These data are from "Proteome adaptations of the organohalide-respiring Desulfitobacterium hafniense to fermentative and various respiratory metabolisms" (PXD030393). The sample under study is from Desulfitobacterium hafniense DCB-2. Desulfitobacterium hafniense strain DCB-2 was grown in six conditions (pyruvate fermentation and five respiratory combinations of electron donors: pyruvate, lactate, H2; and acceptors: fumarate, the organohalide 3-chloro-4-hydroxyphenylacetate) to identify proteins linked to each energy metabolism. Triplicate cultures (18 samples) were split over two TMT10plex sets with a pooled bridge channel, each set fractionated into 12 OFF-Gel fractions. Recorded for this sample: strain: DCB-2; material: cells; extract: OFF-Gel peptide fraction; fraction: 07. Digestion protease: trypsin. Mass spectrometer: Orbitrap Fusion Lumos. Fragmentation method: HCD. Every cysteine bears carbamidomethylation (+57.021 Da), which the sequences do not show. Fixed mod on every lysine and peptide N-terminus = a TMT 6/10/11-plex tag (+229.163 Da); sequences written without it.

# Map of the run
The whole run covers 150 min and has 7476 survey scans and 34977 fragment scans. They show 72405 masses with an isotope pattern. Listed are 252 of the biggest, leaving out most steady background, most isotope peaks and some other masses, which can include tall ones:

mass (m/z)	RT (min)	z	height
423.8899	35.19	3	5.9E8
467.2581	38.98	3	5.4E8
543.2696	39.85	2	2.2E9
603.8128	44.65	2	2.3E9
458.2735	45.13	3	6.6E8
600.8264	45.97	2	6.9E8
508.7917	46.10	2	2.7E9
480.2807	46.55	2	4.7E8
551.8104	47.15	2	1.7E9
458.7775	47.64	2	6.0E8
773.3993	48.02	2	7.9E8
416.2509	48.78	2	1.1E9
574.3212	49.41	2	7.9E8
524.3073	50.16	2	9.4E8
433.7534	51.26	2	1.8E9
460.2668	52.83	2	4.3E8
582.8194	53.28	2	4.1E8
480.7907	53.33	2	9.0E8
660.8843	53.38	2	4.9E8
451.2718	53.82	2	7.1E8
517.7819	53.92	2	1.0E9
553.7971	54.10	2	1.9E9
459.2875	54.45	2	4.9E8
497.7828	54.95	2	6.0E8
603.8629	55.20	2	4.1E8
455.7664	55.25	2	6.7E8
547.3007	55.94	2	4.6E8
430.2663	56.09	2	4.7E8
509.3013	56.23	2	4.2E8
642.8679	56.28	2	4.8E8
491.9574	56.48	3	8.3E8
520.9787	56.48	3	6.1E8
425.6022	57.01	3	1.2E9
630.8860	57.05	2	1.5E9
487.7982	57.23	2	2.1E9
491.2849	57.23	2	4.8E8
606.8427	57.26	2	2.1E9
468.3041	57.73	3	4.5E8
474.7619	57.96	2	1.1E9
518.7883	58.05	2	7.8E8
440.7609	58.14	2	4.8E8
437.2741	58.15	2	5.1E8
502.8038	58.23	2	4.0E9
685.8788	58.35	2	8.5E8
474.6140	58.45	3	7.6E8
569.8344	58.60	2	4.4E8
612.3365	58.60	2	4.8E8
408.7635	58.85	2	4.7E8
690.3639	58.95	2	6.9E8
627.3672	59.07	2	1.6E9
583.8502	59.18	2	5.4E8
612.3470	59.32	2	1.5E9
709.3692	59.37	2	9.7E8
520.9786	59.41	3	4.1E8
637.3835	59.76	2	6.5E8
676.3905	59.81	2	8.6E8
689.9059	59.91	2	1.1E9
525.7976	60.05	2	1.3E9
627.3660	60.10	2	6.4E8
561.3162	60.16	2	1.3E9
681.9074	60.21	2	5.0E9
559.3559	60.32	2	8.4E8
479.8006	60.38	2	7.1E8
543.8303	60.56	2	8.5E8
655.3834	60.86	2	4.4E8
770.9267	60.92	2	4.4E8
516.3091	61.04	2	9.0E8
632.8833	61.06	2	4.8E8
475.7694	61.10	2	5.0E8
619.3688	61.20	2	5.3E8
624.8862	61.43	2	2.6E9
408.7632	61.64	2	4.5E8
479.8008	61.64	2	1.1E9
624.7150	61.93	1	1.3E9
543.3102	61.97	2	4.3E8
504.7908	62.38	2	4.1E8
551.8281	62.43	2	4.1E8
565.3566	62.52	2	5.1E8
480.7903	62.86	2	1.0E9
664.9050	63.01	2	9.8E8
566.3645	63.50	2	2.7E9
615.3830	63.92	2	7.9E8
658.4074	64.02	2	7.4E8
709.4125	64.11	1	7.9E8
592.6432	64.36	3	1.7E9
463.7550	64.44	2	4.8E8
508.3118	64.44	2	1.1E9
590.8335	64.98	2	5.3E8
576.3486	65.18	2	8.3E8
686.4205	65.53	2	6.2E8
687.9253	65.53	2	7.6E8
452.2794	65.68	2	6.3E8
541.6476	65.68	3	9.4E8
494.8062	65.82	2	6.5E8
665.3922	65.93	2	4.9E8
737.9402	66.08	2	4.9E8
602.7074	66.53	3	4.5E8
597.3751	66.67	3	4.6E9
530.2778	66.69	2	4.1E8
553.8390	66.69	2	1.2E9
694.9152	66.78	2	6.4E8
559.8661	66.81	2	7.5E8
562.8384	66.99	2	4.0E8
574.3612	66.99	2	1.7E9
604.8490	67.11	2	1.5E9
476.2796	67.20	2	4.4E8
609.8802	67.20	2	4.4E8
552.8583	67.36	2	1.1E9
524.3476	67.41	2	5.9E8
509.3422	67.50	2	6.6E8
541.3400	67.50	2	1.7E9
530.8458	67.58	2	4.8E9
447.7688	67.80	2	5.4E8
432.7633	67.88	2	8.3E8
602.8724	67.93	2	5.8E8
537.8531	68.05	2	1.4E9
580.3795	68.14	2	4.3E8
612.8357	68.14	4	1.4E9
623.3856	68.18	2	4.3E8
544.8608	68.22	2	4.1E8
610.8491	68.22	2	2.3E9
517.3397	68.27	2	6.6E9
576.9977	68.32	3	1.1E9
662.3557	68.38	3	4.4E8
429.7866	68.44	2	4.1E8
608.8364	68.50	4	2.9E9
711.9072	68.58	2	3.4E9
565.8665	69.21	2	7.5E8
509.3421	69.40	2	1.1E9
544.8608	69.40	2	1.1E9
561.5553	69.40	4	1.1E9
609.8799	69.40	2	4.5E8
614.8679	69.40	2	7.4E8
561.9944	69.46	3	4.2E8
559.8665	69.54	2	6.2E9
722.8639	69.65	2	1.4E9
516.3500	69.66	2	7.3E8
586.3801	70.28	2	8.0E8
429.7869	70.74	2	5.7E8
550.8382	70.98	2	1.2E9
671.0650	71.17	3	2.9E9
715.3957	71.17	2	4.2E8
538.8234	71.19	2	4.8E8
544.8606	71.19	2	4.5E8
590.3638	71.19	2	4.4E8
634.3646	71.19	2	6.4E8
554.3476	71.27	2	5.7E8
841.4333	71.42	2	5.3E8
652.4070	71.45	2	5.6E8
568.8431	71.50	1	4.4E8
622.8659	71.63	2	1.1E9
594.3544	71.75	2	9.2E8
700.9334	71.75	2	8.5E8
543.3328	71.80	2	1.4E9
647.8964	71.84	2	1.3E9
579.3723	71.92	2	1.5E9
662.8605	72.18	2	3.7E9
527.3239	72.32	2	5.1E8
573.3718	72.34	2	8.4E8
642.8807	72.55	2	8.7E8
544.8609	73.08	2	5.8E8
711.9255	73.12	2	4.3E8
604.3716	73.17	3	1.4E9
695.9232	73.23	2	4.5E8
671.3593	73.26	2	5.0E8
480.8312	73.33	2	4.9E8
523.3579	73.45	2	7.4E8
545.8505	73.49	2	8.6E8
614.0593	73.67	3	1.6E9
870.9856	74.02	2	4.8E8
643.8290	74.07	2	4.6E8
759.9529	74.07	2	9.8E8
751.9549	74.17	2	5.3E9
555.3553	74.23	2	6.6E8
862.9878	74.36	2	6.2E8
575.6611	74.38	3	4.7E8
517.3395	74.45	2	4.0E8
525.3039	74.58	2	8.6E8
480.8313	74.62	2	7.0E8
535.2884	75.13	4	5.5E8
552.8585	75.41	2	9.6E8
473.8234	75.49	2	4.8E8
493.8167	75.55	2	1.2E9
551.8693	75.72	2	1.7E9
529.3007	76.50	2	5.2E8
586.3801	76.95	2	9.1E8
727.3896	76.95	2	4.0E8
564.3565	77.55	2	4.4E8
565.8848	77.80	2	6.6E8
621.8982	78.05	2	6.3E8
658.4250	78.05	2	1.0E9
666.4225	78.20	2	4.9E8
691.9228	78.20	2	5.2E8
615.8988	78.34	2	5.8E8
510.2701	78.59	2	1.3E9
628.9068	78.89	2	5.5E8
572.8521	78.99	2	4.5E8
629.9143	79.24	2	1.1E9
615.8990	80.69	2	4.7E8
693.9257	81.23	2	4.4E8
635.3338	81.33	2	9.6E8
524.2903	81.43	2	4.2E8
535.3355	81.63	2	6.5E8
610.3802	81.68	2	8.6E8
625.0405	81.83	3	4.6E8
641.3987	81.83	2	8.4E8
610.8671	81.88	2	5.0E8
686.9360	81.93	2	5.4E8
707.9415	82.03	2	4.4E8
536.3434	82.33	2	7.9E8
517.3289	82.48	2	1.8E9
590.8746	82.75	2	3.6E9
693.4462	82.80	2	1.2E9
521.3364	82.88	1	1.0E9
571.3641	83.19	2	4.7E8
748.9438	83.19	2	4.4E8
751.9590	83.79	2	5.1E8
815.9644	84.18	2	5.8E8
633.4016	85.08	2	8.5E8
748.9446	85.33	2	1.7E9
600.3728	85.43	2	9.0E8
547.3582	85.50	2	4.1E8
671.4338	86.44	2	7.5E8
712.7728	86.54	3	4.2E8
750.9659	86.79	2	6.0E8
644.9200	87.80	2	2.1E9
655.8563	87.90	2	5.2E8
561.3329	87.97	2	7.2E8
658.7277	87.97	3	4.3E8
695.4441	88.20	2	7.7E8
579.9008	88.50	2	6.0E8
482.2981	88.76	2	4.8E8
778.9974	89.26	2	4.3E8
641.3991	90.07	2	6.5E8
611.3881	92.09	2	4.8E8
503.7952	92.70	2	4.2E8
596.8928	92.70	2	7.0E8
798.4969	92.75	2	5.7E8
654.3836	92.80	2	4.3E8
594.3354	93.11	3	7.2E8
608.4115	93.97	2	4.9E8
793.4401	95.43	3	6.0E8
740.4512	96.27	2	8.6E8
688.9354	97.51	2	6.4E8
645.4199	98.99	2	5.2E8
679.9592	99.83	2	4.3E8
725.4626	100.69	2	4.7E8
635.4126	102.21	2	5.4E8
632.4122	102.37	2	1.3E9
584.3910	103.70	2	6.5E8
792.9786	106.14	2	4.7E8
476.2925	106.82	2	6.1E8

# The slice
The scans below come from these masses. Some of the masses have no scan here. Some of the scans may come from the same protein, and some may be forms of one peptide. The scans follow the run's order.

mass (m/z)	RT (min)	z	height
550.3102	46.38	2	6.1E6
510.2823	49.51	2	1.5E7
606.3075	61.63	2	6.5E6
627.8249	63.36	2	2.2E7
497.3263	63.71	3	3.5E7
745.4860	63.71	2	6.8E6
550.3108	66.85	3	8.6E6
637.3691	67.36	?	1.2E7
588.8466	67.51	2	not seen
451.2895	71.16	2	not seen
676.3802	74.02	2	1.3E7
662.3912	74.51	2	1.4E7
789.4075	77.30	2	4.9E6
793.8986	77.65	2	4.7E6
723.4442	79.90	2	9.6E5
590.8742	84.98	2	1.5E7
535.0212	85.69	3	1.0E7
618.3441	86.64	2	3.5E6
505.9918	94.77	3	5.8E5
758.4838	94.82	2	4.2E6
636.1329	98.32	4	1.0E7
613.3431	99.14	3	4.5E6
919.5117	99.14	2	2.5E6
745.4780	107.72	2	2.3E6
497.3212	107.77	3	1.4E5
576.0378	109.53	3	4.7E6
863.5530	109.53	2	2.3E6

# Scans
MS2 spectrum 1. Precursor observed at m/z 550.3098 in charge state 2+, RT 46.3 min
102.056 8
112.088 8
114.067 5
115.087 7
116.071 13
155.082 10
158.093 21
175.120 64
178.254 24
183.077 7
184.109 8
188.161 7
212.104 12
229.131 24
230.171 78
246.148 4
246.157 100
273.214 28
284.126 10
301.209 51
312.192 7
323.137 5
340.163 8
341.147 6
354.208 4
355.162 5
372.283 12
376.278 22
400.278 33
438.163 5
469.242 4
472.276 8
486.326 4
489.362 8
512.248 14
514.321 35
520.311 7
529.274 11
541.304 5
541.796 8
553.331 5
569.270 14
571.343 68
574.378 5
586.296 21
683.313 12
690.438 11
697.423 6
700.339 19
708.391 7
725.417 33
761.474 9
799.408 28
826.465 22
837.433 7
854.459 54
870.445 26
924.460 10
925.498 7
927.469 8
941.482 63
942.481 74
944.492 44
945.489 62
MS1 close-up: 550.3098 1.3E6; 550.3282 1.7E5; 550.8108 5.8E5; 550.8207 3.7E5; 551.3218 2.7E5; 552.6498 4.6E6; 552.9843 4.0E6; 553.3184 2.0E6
Sequences that fit:
1. AVNGPGEAR - 99%
Labelled peaks: 102.056 -> imm(E), 112.088 -> imm(R-NH3), 155.082 -> internal-GP, 158.093 -> y1-NH3, 175.120 -> y1, 212.104 -> internal-GPG, 229.131 -> y2-NH3, 230.171 -> whole tag, 246.157 -> y2, 273.214 -> a1, 284.126 -> internal-PGE, 301.209 -> b1, 341.147 -> internal-GPGE, 355.162 -> internal-PGEA, 372.283 -> a2, 400.278 -> b2, 486.326 -> a3, 512.248 -> y5-NH3, 514.321 -> b3, 529.274 -> y5, 541.304 -> p-H2O 2+, 541.796 -> p-NH3 2+, 553.331 -> b4-H2O, 569.270 -> y6-NH3, 571.343 -> b4, 586.296 -> y6, 683.313 -> y7-NH3, 697.423 -> a6, 700.339 -> y7, 708.391 -> b6-NH3, 725.417 -> b6, 799.408 -> y8, 826.465 -> a7, 837.433 -> b7-NH3, 854.459 -> b7, 925.498 -> b8

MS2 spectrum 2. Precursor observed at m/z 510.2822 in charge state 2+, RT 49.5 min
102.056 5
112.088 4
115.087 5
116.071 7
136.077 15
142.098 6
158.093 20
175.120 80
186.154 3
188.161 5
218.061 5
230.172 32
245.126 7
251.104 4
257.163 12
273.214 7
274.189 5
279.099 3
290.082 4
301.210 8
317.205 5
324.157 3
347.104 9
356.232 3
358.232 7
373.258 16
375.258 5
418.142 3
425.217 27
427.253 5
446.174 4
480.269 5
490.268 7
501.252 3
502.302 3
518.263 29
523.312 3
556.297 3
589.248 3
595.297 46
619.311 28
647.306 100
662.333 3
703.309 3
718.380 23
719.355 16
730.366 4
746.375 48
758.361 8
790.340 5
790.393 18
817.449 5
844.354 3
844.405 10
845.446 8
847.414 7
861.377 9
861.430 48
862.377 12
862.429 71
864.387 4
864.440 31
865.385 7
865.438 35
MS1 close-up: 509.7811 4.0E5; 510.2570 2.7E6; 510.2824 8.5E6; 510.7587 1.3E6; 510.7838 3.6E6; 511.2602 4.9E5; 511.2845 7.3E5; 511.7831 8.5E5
Sequences that fit:
1. AGCEVVR - 99%
Labelled peaks: 102.056 -> imm(E), 112.088 -> imm(R-NH3), 158.093 -> y1-NH3, 175.120 -> y1, 218.061 -> internal-GC, 230.172 -> whole tag, 257.163 -> y2-NH3, 273.214 -> a1, 274.189 -> y2, 290.082 -> internal-CE, 301.210 -> b1, 347.104 -> internal-GCE, 356.232 -> y3-NH3, 358.232 -> b2, 373.258 -> y3, 446.174 -> internal-GCEV, 490.268 -> a3, 502.302 -> y4, 518.263 -> b3, 619.311 -> a4, 647.306 -> b4, 662.333 -> y5, 718.380 -> a5, 719.355 -> y6, 746.375 -> b5, 817.449 -> a6, 845.446 -> b6

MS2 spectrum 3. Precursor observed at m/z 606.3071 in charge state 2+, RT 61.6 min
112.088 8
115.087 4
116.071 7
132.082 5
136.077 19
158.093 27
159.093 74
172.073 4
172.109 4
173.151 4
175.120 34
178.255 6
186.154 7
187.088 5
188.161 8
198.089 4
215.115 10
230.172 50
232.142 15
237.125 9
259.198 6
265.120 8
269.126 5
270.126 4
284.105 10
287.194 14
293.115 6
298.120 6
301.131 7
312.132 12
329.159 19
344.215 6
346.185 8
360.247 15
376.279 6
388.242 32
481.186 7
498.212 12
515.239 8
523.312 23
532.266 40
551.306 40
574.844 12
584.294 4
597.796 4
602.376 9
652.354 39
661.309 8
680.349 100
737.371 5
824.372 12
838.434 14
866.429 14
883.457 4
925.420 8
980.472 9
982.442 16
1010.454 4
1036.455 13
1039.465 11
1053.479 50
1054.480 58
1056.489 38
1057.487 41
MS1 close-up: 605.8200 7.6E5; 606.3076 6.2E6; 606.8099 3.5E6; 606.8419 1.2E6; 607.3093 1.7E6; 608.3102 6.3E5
Sequences that fit:
1. GTYEWNGR - 99%
Labelled peaks: 112.088 -> imm(R-NH3), 136.077 -> imm(Y), 158.093 -> y1-NH3, 159.093 -> imm(W), 172.073 -> internal-NG, 175.120 -> y1, 215.115 -> y2-NH3, 230.172 -> whole tag, 232.142 -> y2, 237.125 -> internal-TY-CO, 259.198 -> a1, 265.120 -> internal-TY, 287.194 -> b1, 293.115 -> internal-YE, 301.131 -> internal-WN, 329.159 -> y3-NH3, 346.185 -> y3, 360.247 -> a2, 388.242 -> b2, 515.239 -> y4-NH3, 523.312 -> a3, 532.266 -> y4, 551.306 -> b3, 597.796 -> p-NH3 2+, 652.354 -> a4, 661.309 -> y5, 680.349 -> b4, 824.372 -> y6, 838.434 -> a5, 866.429 -> b5, 925.420 -> y7, 980.472 -> b6

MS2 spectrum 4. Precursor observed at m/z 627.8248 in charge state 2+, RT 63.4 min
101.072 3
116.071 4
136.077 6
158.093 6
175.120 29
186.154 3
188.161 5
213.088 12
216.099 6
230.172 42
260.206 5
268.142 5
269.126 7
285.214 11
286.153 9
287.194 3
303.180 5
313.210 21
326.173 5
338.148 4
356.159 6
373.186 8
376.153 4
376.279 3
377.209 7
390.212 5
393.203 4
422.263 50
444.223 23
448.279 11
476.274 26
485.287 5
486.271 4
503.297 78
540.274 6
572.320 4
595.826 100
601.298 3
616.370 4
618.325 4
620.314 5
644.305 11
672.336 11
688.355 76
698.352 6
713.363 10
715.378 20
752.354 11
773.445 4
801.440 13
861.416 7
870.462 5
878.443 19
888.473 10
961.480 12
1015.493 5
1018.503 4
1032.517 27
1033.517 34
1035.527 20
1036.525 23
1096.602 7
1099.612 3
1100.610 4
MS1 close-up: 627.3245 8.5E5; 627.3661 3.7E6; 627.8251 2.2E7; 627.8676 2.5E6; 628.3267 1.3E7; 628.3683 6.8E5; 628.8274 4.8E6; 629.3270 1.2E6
Sequences that fit:
1. M[Oxidation]YPDLSQR - 99%
Labelled peaks: 101.072 -> imm(Q), 136.077 -> imm(Y), 158.093 -> y1-NH3, 175.120 -> y1, 230.172 -> whole tag, 286.153 -> y2-NH3, 303.180 -> y2, 326.173 -> internal-PDL, 373.186 -> y3-NH3, 376.153 -> internal-YPD, 377.209 -> b1, 390.212 -> y3, 476.274 -> b2-CH4SO, 485.287 -> y4-H2O, 486.271 -> y4-NH3, 503.297 -> y4, 540.274 -> b2, 595.826 -> p-CH4SO 2+, 601.298 -> y5-NH3, 618.325 -> y5, 688.355 -> b4-CH4SO, 698.352 -> y6-NH3, 715.378 -> y6, 752.354 -> b4, 801.440 -> b5-CH4SO, 861.416 -> y7-NH3, 878.443 -> y7, 888.473 -> b6-CH4SO

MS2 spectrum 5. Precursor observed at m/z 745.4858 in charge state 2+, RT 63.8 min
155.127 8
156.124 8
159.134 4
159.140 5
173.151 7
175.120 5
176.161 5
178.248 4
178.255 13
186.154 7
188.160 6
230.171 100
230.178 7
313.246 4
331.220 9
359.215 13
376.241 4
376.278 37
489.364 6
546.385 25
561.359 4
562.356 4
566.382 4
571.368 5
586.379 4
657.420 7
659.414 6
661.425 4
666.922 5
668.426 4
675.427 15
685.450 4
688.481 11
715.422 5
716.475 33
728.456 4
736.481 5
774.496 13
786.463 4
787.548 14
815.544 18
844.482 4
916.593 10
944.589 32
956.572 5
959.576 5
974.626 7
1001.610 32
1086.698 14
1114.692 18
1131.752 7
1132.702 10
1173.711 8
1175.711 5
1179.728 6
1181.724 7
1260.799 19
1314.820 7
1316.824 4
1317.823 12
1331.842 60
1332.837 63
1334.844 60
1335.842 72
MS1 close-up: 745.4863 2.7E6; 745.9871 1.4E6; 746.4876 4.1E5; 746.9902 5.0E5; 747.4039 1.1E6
Sequences that fit:
1. EKVEGIK - 99%
Labelled peaks: 230.171 -> whole tag, 331.220 -> a1, 359.215 -> b1, 376.278 -> y1, 489.364 -> y2, 546.385 -> y3, 566.382 -> y6 2+, 586.379 -> internal-KVE, 657.420 -> y4-H2O, 675.427 -> y4, 688.481 -> a2, 716.475 -> b2, 736.481 -> p-H2O 2+, 774.496 -> y5, 787.548 -> a3, 815.544 -> b3, 916.593 -> a4, 944.589 -> b4, 1001.610 -> b5, 1086.698 -> a6, 1114.692 -> b6, 1131.752 -> y6

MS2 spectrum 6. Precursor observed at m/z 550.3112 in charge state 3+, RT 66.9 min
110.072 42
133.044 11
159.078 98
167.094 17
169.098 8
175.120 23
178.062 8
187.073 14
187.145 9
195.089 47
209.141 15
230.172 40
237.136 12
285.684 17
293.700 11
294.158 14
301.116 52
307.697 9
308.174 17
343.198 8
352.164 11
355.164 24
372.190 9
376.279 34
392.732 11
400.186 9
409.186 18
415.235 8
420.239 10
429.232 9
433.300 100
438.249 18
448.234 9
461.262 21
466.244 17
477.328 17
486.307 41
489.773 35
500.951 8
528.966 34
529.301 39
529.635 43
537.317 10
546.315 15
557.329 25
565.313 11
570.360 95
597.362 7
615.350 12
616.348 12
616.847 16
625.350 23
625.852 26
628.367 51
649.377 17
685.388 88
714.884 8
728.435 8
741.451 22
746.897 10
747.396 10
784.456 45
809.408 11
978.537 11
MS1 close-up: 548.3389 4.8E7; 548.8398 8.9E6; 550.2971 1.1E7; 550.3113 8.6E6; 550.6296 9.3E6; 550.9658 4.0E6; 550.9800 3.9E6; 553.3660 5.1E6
Sequences that fit:
1. QAGAAIVCGDTK - 90%
Labelled peaks: 133.044 -> imm(C(cam)), 230.172 -> whole tag, 376.279 -> y1, 477.328 -> y2, 557.329 -> b4, 628.367 -> b5, 649.377 -> y4, 741.451 -> b6, 809.408 -> y5

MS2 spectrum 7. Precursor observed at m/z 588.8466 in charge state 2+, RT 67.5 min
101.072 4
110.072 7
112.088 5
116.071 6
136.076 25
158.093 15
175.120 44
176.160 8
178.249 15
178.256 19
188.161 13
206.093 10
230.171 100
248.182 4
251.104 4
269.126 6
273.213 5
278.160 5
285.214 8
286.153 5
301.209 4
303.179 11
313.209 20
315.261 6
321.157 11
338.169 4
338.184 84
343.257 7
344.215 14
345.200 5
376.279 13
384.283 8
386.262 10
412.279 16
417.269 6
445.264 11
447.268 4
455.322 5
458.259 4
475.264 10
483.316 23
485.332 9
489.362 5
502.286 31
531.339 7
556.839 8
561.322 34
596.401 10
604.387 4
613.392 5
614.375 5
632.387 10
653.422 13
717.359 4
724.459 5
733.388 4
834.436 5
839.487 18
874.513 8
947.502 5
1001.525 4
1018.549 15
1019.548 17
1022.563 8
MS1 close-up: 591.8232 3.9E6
Sequences that fit:
1. LTSTLEQR - 80%
Labelled peaks: 101.072 -> imm(Q), 112.088 -> imm(R-NH3), 158.093 -> y1-NH3, 175.120 -> y1, 230.171 -> whole tag, 286.153 -> y2-NH3, 303.179 -> y2, 315.261 -> a1, 343.257 -> b1, 531.339 -> b3, 604.387 -> a4, 614.375 -> b4-H2O, 632.387 -> b4, 733.388 -> y6, 834.436 -> y7, 874.513 -> b6

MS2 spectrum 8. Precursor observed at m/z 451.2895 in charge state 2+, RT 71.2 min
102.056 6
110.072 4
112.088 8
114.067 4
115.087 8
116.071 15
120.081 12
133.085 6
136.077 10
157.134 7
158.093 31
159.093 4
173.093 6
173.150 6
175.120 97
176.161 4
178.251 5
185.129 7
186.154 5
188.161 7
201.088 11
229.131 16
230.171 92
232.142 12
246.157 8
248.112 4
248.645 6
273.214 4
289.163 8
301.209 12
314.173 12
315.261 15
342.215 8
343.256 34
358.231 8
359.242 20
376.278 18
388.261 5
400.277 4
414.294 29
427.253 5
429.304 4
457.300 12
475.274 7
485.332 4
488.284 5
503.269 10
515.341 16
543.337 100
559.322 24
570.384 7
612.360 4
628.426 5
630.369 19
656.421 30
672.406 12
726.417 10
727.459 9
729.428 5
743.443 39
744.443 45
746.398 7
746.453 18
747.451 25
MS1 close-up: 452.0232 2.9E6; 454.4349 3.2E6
Sequences that fit: unidentified

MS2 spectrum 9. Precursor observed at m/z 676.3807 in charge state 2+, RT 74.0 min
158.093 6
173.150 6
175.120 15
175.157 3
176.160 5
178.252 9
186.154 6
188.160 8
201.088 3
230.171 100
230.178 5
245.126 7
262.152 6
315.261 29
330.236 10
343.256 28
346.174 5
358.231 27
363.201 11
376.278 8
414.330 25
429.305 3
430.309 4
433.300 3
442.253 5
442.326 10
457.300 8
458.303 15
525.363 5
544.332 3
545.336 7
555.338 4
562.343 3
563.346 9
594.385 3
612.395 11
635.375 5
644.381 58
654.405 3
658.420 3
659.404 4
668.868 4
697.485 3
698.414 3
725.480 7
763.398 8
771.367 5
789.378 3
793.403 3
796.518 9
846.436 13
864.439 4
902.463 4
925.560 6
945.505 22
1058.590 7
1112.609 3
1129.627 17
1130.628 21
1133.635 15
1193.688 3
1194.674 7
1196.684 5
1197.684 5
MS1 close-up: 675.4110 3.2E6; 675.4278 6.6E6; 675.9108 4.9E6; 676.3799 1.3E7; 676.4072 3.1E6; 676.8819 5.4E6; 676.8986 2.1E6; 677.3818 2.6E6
Sequences that fit:
1. IVM[Oxidation]SIAETSR - 99%
Labelled peaks: 158.093 -> y1-NH3, 175.120 -> y1, 230.171 -> whole tag, 245.126 -> y2-NH3, 262.152 -> y2, 315.261 -> a1, 343.256 -> b1, 346.174 -> y3-NH3, 363.201 -> y3, 414.330 -> a2, 442.326 -> b2, 525.363 -> b3-CH4SO, 612.395 -> b4-CH4SO, 644.381 -> p-CH4SO 2+, 725.480 -> b5-CH4SO, 763.398 -> y7, 796.518 -> b6-CH4SO, 846.436 -> y8-CH4SO, 925.560 -> b7-CH4SO, 945.505 -> y9-CH4SO

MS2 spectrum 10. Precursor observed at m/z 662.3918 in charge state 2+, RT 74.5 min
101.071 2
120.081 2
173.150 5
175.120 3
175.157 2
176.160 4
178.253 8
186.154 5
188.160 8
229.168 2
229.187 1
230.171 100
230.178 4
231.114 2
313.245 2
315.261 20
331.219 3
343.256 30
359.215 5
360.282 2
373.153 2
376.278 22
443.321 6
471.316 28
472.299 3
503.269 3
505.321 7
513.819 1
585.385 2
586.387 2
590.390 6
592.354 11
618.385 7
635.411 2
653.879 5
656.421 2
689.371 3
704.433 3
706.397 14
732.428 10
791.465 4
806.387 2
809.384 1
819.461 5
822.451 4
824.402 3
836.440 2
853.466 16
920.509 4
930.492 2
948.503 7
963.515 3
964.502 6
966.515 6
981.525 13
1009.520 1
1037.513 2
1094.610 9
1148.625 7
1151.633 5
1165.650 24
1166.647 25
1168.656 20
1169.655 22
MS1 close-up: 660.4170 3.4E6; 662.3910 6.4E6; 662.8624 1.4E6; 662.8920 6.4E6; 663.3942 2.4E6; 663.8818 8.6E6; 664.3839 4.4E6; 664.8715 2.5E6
Sequences that fit:
1. LQFNSEK - 99%
Labelled peaks: 101.071 -> imm(Q), 120.081 -> imm(F), 230.171 -> whole tag, 315.261 -> a1, 343.256 -> b1, 376.278 -> y1, 443.321 -> a2, 471.316 -> b2, 505.321 -> y2, 590.390 -> a3, 592.354 -> y3, 618.385 -> b3, 653.879 -> p-NH3 2+, 689.371 -> y4-NH3, 704.433 -> a4, 706.397 -> y4, 732.428 -> b4, 791.465 -> a5, 819.461 -> b5, 836.440 -> y5-NH3, 853.466 -> y5, 920.509 -> a6, 930.492 -> b6-H2O, 948.503 -> b6, 963.515 -> y6-H2O, 964.502 -> y6-NH3, 981.525 -> y6
Probably mixed in: TGDFSSVNIR/2 at m/z 662.86, with 175.120 -> y1, 503.269 -> b3, 822.451 -> y7, 824.402 -> b6, 1037.513 -> b8

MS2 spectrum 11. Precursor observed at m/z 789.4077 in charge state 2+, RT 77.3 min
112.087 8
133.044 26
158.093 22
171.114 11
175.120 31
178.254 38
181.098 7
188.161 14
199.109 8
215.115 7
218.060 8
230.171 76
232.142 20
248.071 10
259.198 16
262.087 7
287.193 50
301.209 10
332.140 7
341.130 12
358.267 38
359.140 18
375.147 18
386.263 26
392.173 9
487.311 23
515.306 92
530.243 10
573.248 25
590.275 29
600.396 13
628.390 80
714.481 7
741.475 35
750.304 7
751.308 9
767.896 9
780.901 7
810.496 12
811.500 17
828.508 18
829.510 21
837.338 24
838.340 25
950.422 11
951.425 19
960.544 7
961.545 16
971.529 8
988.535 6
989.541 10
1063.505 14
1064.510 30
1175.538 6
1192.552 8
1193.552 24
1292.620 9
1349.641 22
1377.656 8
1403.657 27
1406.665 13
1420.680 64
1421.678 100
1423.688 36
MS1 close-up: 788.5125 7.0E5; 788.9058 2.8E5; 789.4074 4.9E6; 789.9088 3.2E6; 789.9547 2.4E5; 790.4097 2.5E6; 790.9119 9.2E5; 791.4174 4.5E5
Sequences that fit:
1. GVELISCPTCGR - 99%
Labelled peaks: 112.087 -> imm(R-NH3), 133.044 -> imm(C(cam)), 158.093 -> y1-NH3, 171.114 -> internal-PT-CO, 175.120 -> y1, 181.098 -> internal-PT-H2O, 199.109 -> internal-PT, 215.115 -> y2-NH3, 218.060 -> internal-CG, 230.171 -> whole tag, 232.142 -> y2, 248.071 -> internal-SC, 259.198 -> a1, 262.087 -> internal-TC, 287.193 -> b1, 341.130 -> internal-CPT-H2O, 358.267 -> a2, 359.140 -> internal-CPT, 375.147 -> y3-NH3, 386.263 -> b2, 392.173 -> y3, 487.311 -> a3, 515.306 -> b3, 573.248 -> y5-NH3, 590.275 -> y5, 600.396 -> a4, 628.390 -> b4, 741.475 -> b5, 750.304 -> y6, 810.496 -> b6-H2O, 828.508 -> b6, 837.338 -> y7, 838.340 -> y7 isotope, 950.422 -> y8, 960.544 -> a7, 988.535 -> b7, 1063.505 -> y9, 1192.552 -> y10

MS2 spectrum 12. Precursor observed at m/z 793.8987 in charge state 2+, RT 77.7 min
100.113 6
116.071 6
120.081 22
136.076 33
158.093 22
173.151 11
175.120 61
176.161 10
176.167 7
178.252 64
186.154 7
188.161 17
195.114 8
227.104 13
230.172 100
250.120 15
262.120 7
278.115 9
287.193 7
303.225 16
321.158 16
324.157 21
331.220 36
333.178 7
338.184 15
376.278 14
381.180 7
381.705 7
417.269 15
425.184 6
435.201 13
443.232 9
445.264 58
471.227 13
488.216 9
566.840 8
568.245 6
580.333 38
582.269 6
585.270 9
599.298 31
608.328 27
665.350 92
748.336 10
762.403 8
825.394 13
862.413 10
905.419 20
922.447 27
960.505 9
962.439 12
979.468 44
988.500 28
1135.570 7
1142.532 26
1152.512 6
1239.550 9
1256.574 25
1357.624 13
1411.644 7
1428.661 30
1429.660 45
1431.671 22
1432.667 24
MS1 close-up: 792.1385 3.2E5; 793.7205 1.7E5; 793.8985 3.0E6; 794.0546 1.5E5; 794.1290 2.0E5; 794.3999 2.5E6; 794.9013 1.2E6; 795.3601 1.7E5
Sequences that fit:
1. TNYGPPEFNYR - 99%
Labelled peaks: 120.081 -> imm(F), 136.076 -> imm(Y), 158.093 -> y1-NH3, 175.120 -> y1, 195.114 -> internal-PP, 227.104 -> internal-PE, 230.172 -> whole tag, 250.120 -> internal-NY-CO, 262.120 -> internal-FN, 278.115 -> internal-NY, 303.225 -> a1, 321.158 -> y2-NH3, 324.157 -> internal-PPE, 331.220 -> b1, 338.184 -> y2, 381.180 -> internal-GPPE, 417.269 -> a2, 425.184 -> internal-FNY, 435.201 -> y3-NH3, 445.264 -> b2, 471.227 -> internal-PPEF, 488.216 -> internal-PEFN, 580.333 -> a3, 582.269 -> y4-NH3, 585.270 -> internal-PPEFN, 599.298 -> y4, 608.328 -> b3, 665.350 -> b4, 748.336 -> internal-PPEFNY, 762.403 -> b5, 825.394 -> y6, 905.419 -> y7-NH3, 922.447 -> y7, 960.505 -> a7, 962.439 -> y8-NH3, 979.468 -> y8, 988.500 -> b7, 1135.570 -> b8, 1142.532 -> y9, 1239.550 -> y10-NH3, 1256.574 -> y10

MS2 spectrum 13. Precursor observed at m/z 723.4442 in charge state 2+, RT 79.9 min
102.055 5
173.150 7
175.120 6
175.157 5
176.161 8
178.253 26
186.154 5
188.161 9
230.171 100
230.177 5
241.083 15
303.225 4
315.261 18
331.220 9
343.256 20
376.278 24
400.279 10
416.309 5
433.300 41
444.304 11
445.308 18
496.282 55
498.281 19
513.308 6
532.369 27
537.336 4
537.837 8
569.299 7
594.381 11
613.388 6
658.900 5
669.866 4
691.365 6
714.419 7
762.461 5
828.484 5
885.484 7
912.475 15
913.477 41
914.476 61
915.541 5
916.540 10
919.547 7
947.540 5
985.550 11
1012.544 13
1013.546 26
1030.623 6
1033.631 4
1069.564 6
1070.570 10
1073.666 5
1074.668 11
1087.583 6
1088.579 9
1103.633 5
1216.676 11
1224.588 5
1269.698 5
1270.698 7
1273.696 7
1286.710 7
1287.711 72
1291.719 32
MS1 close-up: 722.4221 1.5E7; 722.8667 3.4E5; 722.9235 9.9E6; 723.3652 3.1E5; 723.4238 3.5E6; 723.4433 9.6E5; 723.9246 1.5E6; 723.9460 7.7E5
Sequences that fit:
1. IGVNAGSLEK - 90%
Labelled peaks: 102.055 -> imm(E), 230.171 -> whole tag, 315.261 -> a1, 343.256 -> b1, 376.278 -> y1, 400.279 -> b2, 613.388 -> b4, 762.461 -> y5, 828.484 -> b7, 947.540 -> y7, 1103.633 -> y9

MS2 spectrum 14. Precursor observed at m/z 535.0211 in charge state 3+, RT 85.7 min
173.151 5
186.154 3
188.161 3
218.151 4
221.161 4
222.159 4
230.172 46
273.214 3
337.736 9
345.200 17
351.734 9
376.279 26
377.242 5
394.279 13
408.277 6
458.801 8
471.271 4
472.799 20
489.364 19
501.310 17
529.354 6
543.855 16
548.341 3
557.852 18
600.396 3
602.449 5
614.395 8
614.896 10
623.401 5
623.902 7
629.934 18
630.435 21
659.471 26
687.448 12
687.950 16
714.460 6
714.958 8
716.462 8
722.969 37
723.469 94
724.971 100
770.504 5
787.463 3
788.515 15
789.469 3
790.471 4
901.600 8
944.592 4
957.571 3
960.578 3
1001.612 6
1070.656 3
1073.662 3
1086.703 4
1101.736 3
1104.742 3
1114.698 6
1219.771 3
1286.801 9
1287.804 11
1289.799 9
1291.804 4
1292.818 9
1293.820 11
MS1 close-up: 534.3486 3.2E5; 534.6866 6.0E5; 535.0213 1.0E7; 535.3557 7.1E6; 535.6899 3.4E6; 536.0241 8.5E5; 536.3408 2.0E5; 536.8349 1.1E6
Sequences that fit:
1. DKIEGLLK - 99%
Labelled peaks: 230.172 -> whole tag, 345.200 -> b1, 351.734 -> b2 2+, 376.279 -> y1, 408.277 -> b3 2+, 472.799 -> b4 2+, 489.364 -> y2, 501.310 -> b5 2+, 557.852 -> b6 2+, 600.396 -> internal-KIE, 602.449 -> y3, 614.395 -> b7 2+, 614.896 -> b7 2+ isotope, 629.934 -> y7 2+, 630.435 -> y7 2+ isotope, 659.471 -> y4, 770.504 -> y5-H2O, 788.515 -> y5, 901.600 -> y6, 944.592 -> b4, 1001.612 -> b5, 1086.703 -> a6, 1114.698 -> b6

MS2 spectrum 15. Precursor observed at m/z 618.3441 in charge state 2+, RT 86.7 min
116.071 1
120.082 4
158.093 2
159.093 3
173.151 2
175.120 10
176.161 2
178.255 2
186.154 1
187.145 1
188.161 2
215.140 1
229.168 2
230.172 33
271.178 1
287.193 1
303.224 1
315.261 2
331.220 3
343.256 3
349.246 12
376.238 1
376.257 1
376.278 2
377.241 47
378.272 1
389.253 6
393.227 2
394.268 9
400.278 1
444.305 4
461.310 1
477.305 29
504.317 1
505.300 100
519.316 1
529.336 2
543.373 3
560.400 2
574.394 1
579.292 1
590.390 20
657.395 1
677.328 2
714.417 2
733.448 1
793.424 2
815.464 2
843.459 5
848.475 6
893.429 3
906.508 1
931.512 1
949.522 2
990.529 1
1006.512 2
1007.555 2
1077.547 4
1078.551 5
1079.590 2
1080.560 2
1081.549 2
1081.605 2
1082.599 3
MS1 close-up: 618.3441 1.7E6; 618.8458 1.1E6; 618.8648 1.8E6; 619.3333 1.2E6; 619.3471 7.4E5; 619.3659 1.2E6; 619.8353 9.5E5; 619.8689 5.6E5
Sequences that fit:
1. LWQGEFAR - 90%
Labelled peaks: 120.082 -> imm(F), 158.093 -> y1-NH3, 159.093 -> imm(W), 175.120 -> y1, 230.172 -> whole tag, 315.261 -> a1, 343.256 -> b1, 393.227 -> y3, 529.336 -> b2, 579.292 -> y5, 657.395 -> b3, 714.417 -> b4, 815.464 -> a5, 843.459 -> b5, 893.429 -> y7, 990.529 -> b6

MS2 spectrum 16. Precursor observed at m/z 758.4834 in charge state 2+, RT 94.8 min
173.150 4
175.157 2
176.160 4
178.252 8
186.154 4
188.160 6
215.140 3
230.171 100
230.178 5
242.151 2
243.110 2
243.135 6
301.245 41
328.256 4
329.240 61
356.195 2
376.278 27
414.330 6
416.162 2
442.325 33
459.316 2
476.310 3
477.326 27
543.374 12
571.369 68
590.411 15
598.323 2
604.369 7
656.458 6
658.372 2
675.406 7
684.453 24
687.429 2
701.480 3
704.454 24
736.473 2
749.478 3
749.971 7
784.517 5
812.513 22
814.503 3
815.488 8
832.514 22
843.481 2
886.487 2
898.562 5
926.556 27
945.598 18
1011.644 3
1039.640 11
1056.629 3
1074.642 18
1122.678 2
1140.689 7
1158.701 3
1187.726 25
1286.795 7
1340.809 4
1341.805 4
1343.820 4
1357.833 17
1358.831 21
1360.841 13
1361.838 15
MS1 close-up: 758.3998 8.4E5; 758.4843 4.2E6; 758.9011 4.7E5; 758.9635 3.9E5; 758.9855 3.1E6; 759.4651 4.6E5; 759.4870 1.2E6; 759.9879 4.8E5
Sequences that fit:
1. VIEIQNLTK - 99%
Labelled peaks: 215.140 -> internal-LT, 230.171 -> whole tag, 242.151 -> internal-IQ, 243.110 -> internal-QN, 243.135 -> internal-IE, 301.245 -> a1, 329.240 -> b1, 356.195 -> internal-IQN, 376.278 -> y1, 414.330 -> a2, 442.325 -> b2, 459.316 -> y2-H2O, 477.326 -> y2, 543.374 -> a3, 571.369 -> b3, 590.411 -> y3, 656.458 -> a4, 684.453 -> b4, 687.429 -> y4-NH3, 704.454 -> y4, 749.478 -> p-H2O 2+, 749.971 -> p-NH3 2+, 784.517 -> a5, 812.513 -> b5, 814.503 -> y5-H2O, 815.488 -> y5-NH3, 832.514 -> y5, 898.562 -> a6, 926.556 -> b6, 945.598 -> y6, 1011.644 -> a7, 1039.640 -> b7, 1056.629 -> y7-H2O, 1074.642 -> y7, 1122.678 -> b8-H2O, 1140.689 -> b8, 1187.726 -> y8

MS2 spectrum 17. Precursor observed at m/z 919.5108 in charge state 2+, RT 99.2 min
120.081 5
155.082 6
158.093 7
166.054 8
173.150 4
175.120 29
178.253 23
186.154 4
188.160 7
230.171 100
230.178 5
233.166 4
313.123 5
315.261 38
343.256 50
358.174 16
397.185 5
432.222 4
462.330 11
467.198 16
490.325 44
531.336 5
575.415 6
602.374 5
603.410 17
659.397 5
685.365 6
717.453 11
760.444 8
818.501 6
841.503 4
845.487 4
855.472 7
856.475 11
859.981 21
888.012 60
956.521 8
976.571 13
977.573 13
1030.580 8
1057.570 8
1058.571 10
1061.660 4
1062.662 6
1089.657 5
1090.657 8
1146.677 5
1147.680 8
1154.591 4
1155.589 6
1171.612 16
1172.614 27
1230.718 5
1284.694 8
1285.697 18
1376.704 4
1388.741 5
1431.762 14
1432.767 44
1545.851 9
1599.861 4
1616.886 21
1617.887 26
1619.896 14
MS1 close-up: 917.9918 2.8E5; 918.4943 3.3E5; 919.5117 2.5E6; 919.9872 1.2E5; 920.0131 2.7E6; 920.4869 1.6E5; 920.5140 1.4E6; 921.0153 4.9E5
Sequences that fit:
1. IFINTTGIGM[Oxidation]IQER - 99%
Labelled peaks: 120.081 -> imm(F), 158.093 -> y1-NH3, 175.120 -> y1, 230.171 -> whole tag, 315.261 -> a1, 343.256 -> b1, 432.222 -> y3, 462.330 -> a2, 490.325 -> b2, 575.415 -> a3, 603.410 -> b3, 685.365 -> y6-CH4SO, 717.453 -> b4, 818.501 -> b5, 855.472 -> y8-CH4SO, 956.521 -> y9-CH4SO, 976.571 -> b7, 977.573 -> b7 isotope, 1057.570 -> y10-CH4SO, 1058.571 -> y10-CH4SO isotope, 1061.660 -> a8, 1089.657 -> b8, 1146.677 -> b9, 1171.612 -> y11-CH4SO, 1284.694 -> y12-CH4SO, 1431.762 -> y13-CH4SO

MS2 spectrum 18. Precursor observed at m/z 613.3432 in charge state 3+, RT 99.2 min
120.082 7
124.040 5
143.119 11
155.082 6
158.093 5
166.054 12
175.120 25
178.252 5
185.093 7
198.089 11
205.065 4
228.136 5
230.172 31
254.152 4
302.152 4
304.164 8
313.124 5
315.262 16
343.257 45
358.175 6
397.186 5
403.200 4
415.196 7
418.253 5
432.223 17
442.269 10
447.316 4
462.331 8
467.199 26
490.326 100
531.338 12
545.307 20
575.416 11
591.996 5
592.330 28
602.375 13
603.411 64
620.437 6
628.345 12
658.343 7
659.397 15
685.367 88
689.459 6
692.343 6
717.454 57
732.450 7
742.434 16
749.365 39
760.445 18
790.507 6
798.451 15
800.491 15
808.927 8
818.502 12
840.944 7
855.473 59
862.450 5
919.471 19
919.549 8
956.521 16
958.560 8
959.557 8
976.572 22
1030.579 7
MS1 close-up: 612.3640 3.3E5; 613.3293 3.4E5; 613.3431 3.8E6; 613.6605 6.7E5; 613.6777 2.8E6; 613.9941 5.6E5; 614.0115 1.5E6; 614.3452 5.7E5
The same neutral mass as scan 17, in a different charge state and at about the same time. Recurring here: scan 17's b1, b2, b3, b4, b5, b7, y1 and y3.
Sequences that fit:
1. IFINTTGIGM[Oxidation]IQER - 99%
Labelled peaks: 120.082 -> imm(F), 158.093 -> y1-NH3, 175.120 -> y1, 205.065 -> internal-GM[Oxidation], 228.136 -> internal-IN, 230.172 -> whole tag, 304.164 -> y2, 315.262 -> a1, 343.257 -> b1, 415.196 -> y3-NH3, 432.223 -> y3, 462.331 -> a2, 490.326 -> b2, 545.307 -> y4, 575.416 -> a3, 603.411 -> b3, 628.345 -> y5-CH4SO, 685.367 -> y6-CH4SO, 689.459 -> a4, 692.343 -> y5, 717.454 -> b4, 749.365 -> y6, 790.507 -> a5, 798.451 -> y7-CH4SO, 800.491 -> b5-H2O, 818.502 -> b5, 855.473 -> y8-CH4SO, 862.450 -> y7, 919.471 -> y8, 919.549 -> b6, 956.521 -> y9-CH4SO, 958.560 -> b7-H2O, 959.557 -> b7-H2O isotope, 976.572 -> b7

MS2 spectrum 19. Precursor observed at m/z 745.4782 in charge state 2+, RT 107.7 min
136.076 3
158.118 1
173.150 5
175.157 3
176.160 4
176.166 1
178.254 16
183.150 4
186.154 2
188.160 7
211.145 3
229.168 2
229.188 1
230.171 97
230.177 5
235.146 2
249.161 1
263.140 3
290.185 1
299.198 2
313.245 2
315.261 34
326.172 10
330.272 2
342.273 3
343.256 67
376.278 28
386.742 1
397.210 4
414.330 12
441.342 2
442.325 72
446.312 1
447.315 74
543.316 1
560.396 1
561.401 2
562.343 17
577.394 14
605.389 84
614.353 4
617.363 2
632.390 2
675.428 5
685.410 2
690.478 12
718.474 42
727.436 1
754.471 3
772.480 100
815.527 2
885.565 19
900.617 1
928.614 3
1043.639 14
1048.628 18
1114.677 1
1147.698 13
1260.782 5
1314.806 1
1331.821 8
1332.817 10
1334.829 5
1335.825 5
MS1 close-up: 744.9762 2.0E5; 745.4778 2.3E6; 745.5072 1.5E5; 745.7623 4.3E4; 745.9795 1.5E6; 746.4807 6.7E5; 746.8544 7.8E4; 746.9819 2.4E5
Sequences that fit:
1. LVYLPIDAK - 99%
Labelled peaks: 136.076 -> imm(Y), 183.150 -> internal-LP-CO, 211.145 -> internal-LP, 230.171 -> whole tag, 235.146 -> internal-VY-CO, 263.140 -> internal-VY, 315.261 -> a1, 326.172 -> internal-PID, 343.256 -> b1, 376.278 -> y1, 386.742 -> y5 2+, 397.210 -> internal-PIDA, 414.330 -> a2, 442.325 -> b2, 447.315 -> y2, 562.343 -> y3, 577.394 -> a3, 605.389 -> b3, 675.428 -> y4, 690.478 -> a4, 718.474 -> b4, 754.471 -> y5-H2O, 772.480 -> y5, 815.527 -> b5, 885.565 -> y6, 900.617 -> a6, 928.614 -> b6, 1043.639 -> b7, 1048.628 -> y7, 1114.677 -> b8, 1147.698 -> y8

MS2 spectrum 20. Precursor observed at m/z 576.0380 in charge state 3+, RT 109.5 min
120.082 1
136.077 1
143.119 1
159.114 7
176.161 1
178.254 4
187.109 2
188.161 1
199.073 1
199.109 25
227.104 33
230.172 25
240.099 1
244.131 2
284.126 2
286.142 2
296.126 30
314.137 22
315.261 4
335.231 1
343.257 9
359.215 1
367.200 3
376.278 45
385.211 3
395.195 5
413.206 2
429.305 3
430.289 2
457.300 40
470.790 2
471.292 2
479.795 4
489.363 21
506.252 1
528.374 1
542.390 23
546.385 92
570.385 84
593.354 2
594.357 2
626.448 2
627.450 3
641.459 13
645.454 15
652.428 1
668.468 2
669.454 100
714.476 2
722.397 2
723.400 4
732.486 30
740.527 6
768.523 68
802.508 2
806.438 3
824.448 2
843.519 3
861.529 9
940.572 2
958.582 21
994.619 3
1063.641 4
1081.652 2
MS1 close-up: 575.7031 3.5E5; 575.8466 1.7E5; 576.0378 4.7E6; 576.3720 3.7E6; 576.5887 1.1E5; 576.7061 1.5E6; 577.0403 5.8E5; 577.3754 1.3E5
Sequences that fit:
1. LNLVVPESVGLK - 99%
Labelled peaks: 159.114 -> internal-SV-CO, 187.109 -> internal-SV, 199.109 -> internal-PE-CO, 227.104 -> internal-PE, 230.172 -> whole tag, 244.131 -> internal-SVG, 296.126 -> internal-PES-H2O, 314.137 -> internal-PES, 315.261 -> a1, 343.257 -> b1, 376.278 -> y1, 413.206 -> internal-VPES, 429.305 -> a2, 457.300 -> b2, 470.790 -> y7-H2O 2+, 471.292 -> y7-H2O 2+ isotope, 479.795 -> y7 2+, 489.363 -> y2, 528.374 -> y3-H2O, 542.390 -> a3, 546.385 -> y3, 570.385 -> b3, 641.459 -> a4, 645.454 -> y4, 652.428 -> b4-NH3, 669.454 -> b4, 714.476 -> y5-H2O, 732.486 -> y5, 740.527 -> a5, 768.523 -> b5, 843.519 -> y6-H2O, 861.529 -> y6, 940.572 -> y7-H2O, 958.582 -> y7, 994.619 -> b7, 1063.641 -> b8-H2O, 1081.652 -> b8

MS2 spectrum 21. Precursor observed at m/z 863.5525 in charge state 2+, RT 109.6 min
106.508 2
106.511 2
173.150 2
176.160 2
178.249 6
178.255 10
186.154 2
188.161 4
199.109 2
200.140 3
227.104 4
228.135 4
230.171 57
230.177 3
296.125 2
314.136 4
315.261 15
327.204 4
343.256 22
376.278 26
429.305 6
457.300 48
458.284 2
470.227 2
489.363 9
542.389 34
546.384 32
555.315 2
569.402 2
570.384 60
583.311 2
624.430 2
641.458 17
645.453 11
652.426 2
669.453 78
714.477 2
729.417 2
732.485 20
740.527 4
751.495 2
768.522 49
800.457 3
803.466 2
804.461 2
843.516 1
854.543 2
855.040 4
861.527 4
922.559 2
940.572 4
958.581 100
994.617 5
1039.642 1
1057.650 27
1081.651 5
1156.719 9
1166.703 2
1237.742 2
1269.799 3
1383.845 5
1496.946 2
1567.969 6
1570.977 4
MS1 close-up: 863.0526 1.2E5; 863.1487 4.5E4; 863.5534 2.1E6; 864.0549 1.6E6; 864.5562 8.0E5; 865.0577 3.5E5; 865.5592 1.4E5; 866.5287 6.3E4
The same neutral mass as scan 20, at another charge and at about the same time. Recurring here: that scan's b8, y1, y2, y3, y4, y5, y6 and y7.
Sequences that fit:
1. LNLVVPESVGLK - 99%
Labelled peaks: 199.109 -> internal-PE-CO, 200.140 -> internal-NL-CO, 227.104 -> internal-PE, 228.135 -> internal-NL, 230.171 -> whole tag, 296.125 -> internal-PES-H2O, 314.136 -> internal-PES, 315.261 -> a1, 327.204 -> internal-NLV, 343.256 -> b1, 376.278 -> y1, 429.305 -> a2, 457.300 -> b2, 470.227 -> internal-PESVG, 489.363 -> y2, 542.389 -> a3, 546.384 -> y3, 570.384 -> b3, 583.311 -> internal-PESVGL, 641.458 -> a4, 645.453 -> y4, 652.426 -> b4-NH3, 669.453 -> b4, 714.477 -> y5-H2O, 732.485 -> y5, 740.527 -> a5, 751.495 -> b5-NH3, 768.522 -> b5, 843.516 -> y6-H2O, 854.543 -> p-H2O 2+, 855.040 -> p-NH3 2+, 861.527 -> y6, 940.572 -> y7-H2O, 958.581 -> y7, 994.617 -> b7, 1039.642 -> y8-H2O, 1057.650 -> y8, 1081.651 -> b8, 1156.719 -> y9, 1237.742 -> b10, 1269.799 -> y10, 1383.845 -> y11

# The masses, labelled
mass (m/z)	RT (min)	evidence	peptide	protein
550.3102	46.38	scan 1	AVNGPGEAR	ispG
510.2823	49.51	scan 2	AGCEVVR	ispG
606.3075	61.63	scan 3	GTYEWNGR	LiaI-LiaF-like transmembrane region domain-containing protein (B8G176)
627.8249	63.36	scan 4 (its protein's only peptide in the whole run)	M[Oxidation]YPDLSQR	lexA (rests on one peptide)
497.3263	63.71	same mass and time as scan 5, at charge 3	EKVEGIK	Protein O-D-mannosyltransferase (B8FXR3)
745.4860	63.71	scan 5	EKVEGIK	Protein O-D-mannosyltransferase (B8FXR3)
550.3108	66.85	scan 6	QAGAAIVCGDTK	Hydrogenase expression/formation protein HypE (B8FQW3)
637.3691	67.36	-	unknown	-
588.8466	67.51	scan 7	LTSTLEQR (uncertain)	Recombinase RmuC (B8G1J7), if the peptide is right
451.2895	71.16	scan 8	unknown	-
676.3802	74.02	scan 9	IVM[Oxidation]SIAETSR	Hydrogenase expression/formation protein HypE (B8FQW3)
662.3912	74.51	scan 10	LQFNSEK	LiaI-LiaF-like transmembrane region domain-containing protein (B8G176)
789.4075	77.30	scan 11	GVELISCPTCGR	ispG
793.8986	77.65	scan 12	TNYGPPEFNYR	LiaI-LiaF-like transmembrane region domain-containing protein (B8G176)
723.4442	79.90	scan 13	IGVNAGSLEK	ispG
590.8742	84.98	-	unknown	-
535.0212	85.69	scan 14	DKIEGLLK	Protein O-D-mannosyltransferase (B8FXR3)
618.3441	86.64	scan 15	LWQGEFAR	Recombinase RmuC (B8G1J7)
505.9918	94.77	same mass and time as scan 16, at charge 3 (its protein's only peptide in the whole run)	VIEIQNLTK	ABC transporter related (B8FYM2) (rests on one peptide)
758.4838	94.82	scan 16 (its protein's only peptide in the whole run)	VIEIQNLTK	ABC transporter related (B8FYM2) (rests on one peptide)
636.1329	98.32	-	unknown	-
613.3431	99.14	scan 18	IFINTTGIGM[Oxidation]IQER	Hydrogenase expression/formation protein HypE (B8FQW3)
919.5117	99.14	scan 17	IFINTTGIGM[Oxidation]IQER	Hydrogenase expression/formation protein HypE (B8FQW3)
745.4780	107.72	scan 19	LVYLPIDAK	Recombinase RmuC (B8G1J7)
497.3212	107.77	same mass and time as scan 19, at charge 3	LVYLPIDAK	Recombinase RmuC (B8G1J7)
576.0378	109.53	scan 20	LNLVVPESVGLK	LiaI-LiaF-like transmembrane region domain-containing protein (B8G176)
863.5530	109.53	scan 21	LNLVVPESVGLK	LiaI-LiaF-like transmembrane region domain-containing protein (B8G176)

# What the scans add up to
- Scans 1, 2, 11 and 13: 4 peptides of 4-hydroxy-3-methylbut-2-en-1-yl diphosphate synthase (flavodoxin) (ispG, B8FR29). These scans cover residues 48-54, 128-137, 258-269 and 303-311 of its 364 residues.
- Scans 3, 10, 12, 20 and 21: 4 peptides of LiaI-LiaF-like transmembrane region domain-containing protein (Dhaf_1234, B8G176). These scans cover residues 138-156, 164-170 and 244-255 of its 320 residues.
- Scans 5 and 14: 2 peptides of Protein O-D-mannosyltransferase (Dhaf_4667, B8FXR3). These scans cover residues 37-43 and 102-109 of its 113 residues.
- Scans 6, 9, 17 and 18: 3 peptides of Hydrogenase expression/formation protein HypE (Dhaf_3633, B8FQW3). These scans cover residues 106-127 and 137-150 of its 330 residues.
- Scans 15 and 19: 2 peptides of Recombinase RmuC (Dhaf_3231, B8G1J7). These scans cover residues 62-69 and 261-269 of its 449 residues. Scan 7 may belong here too.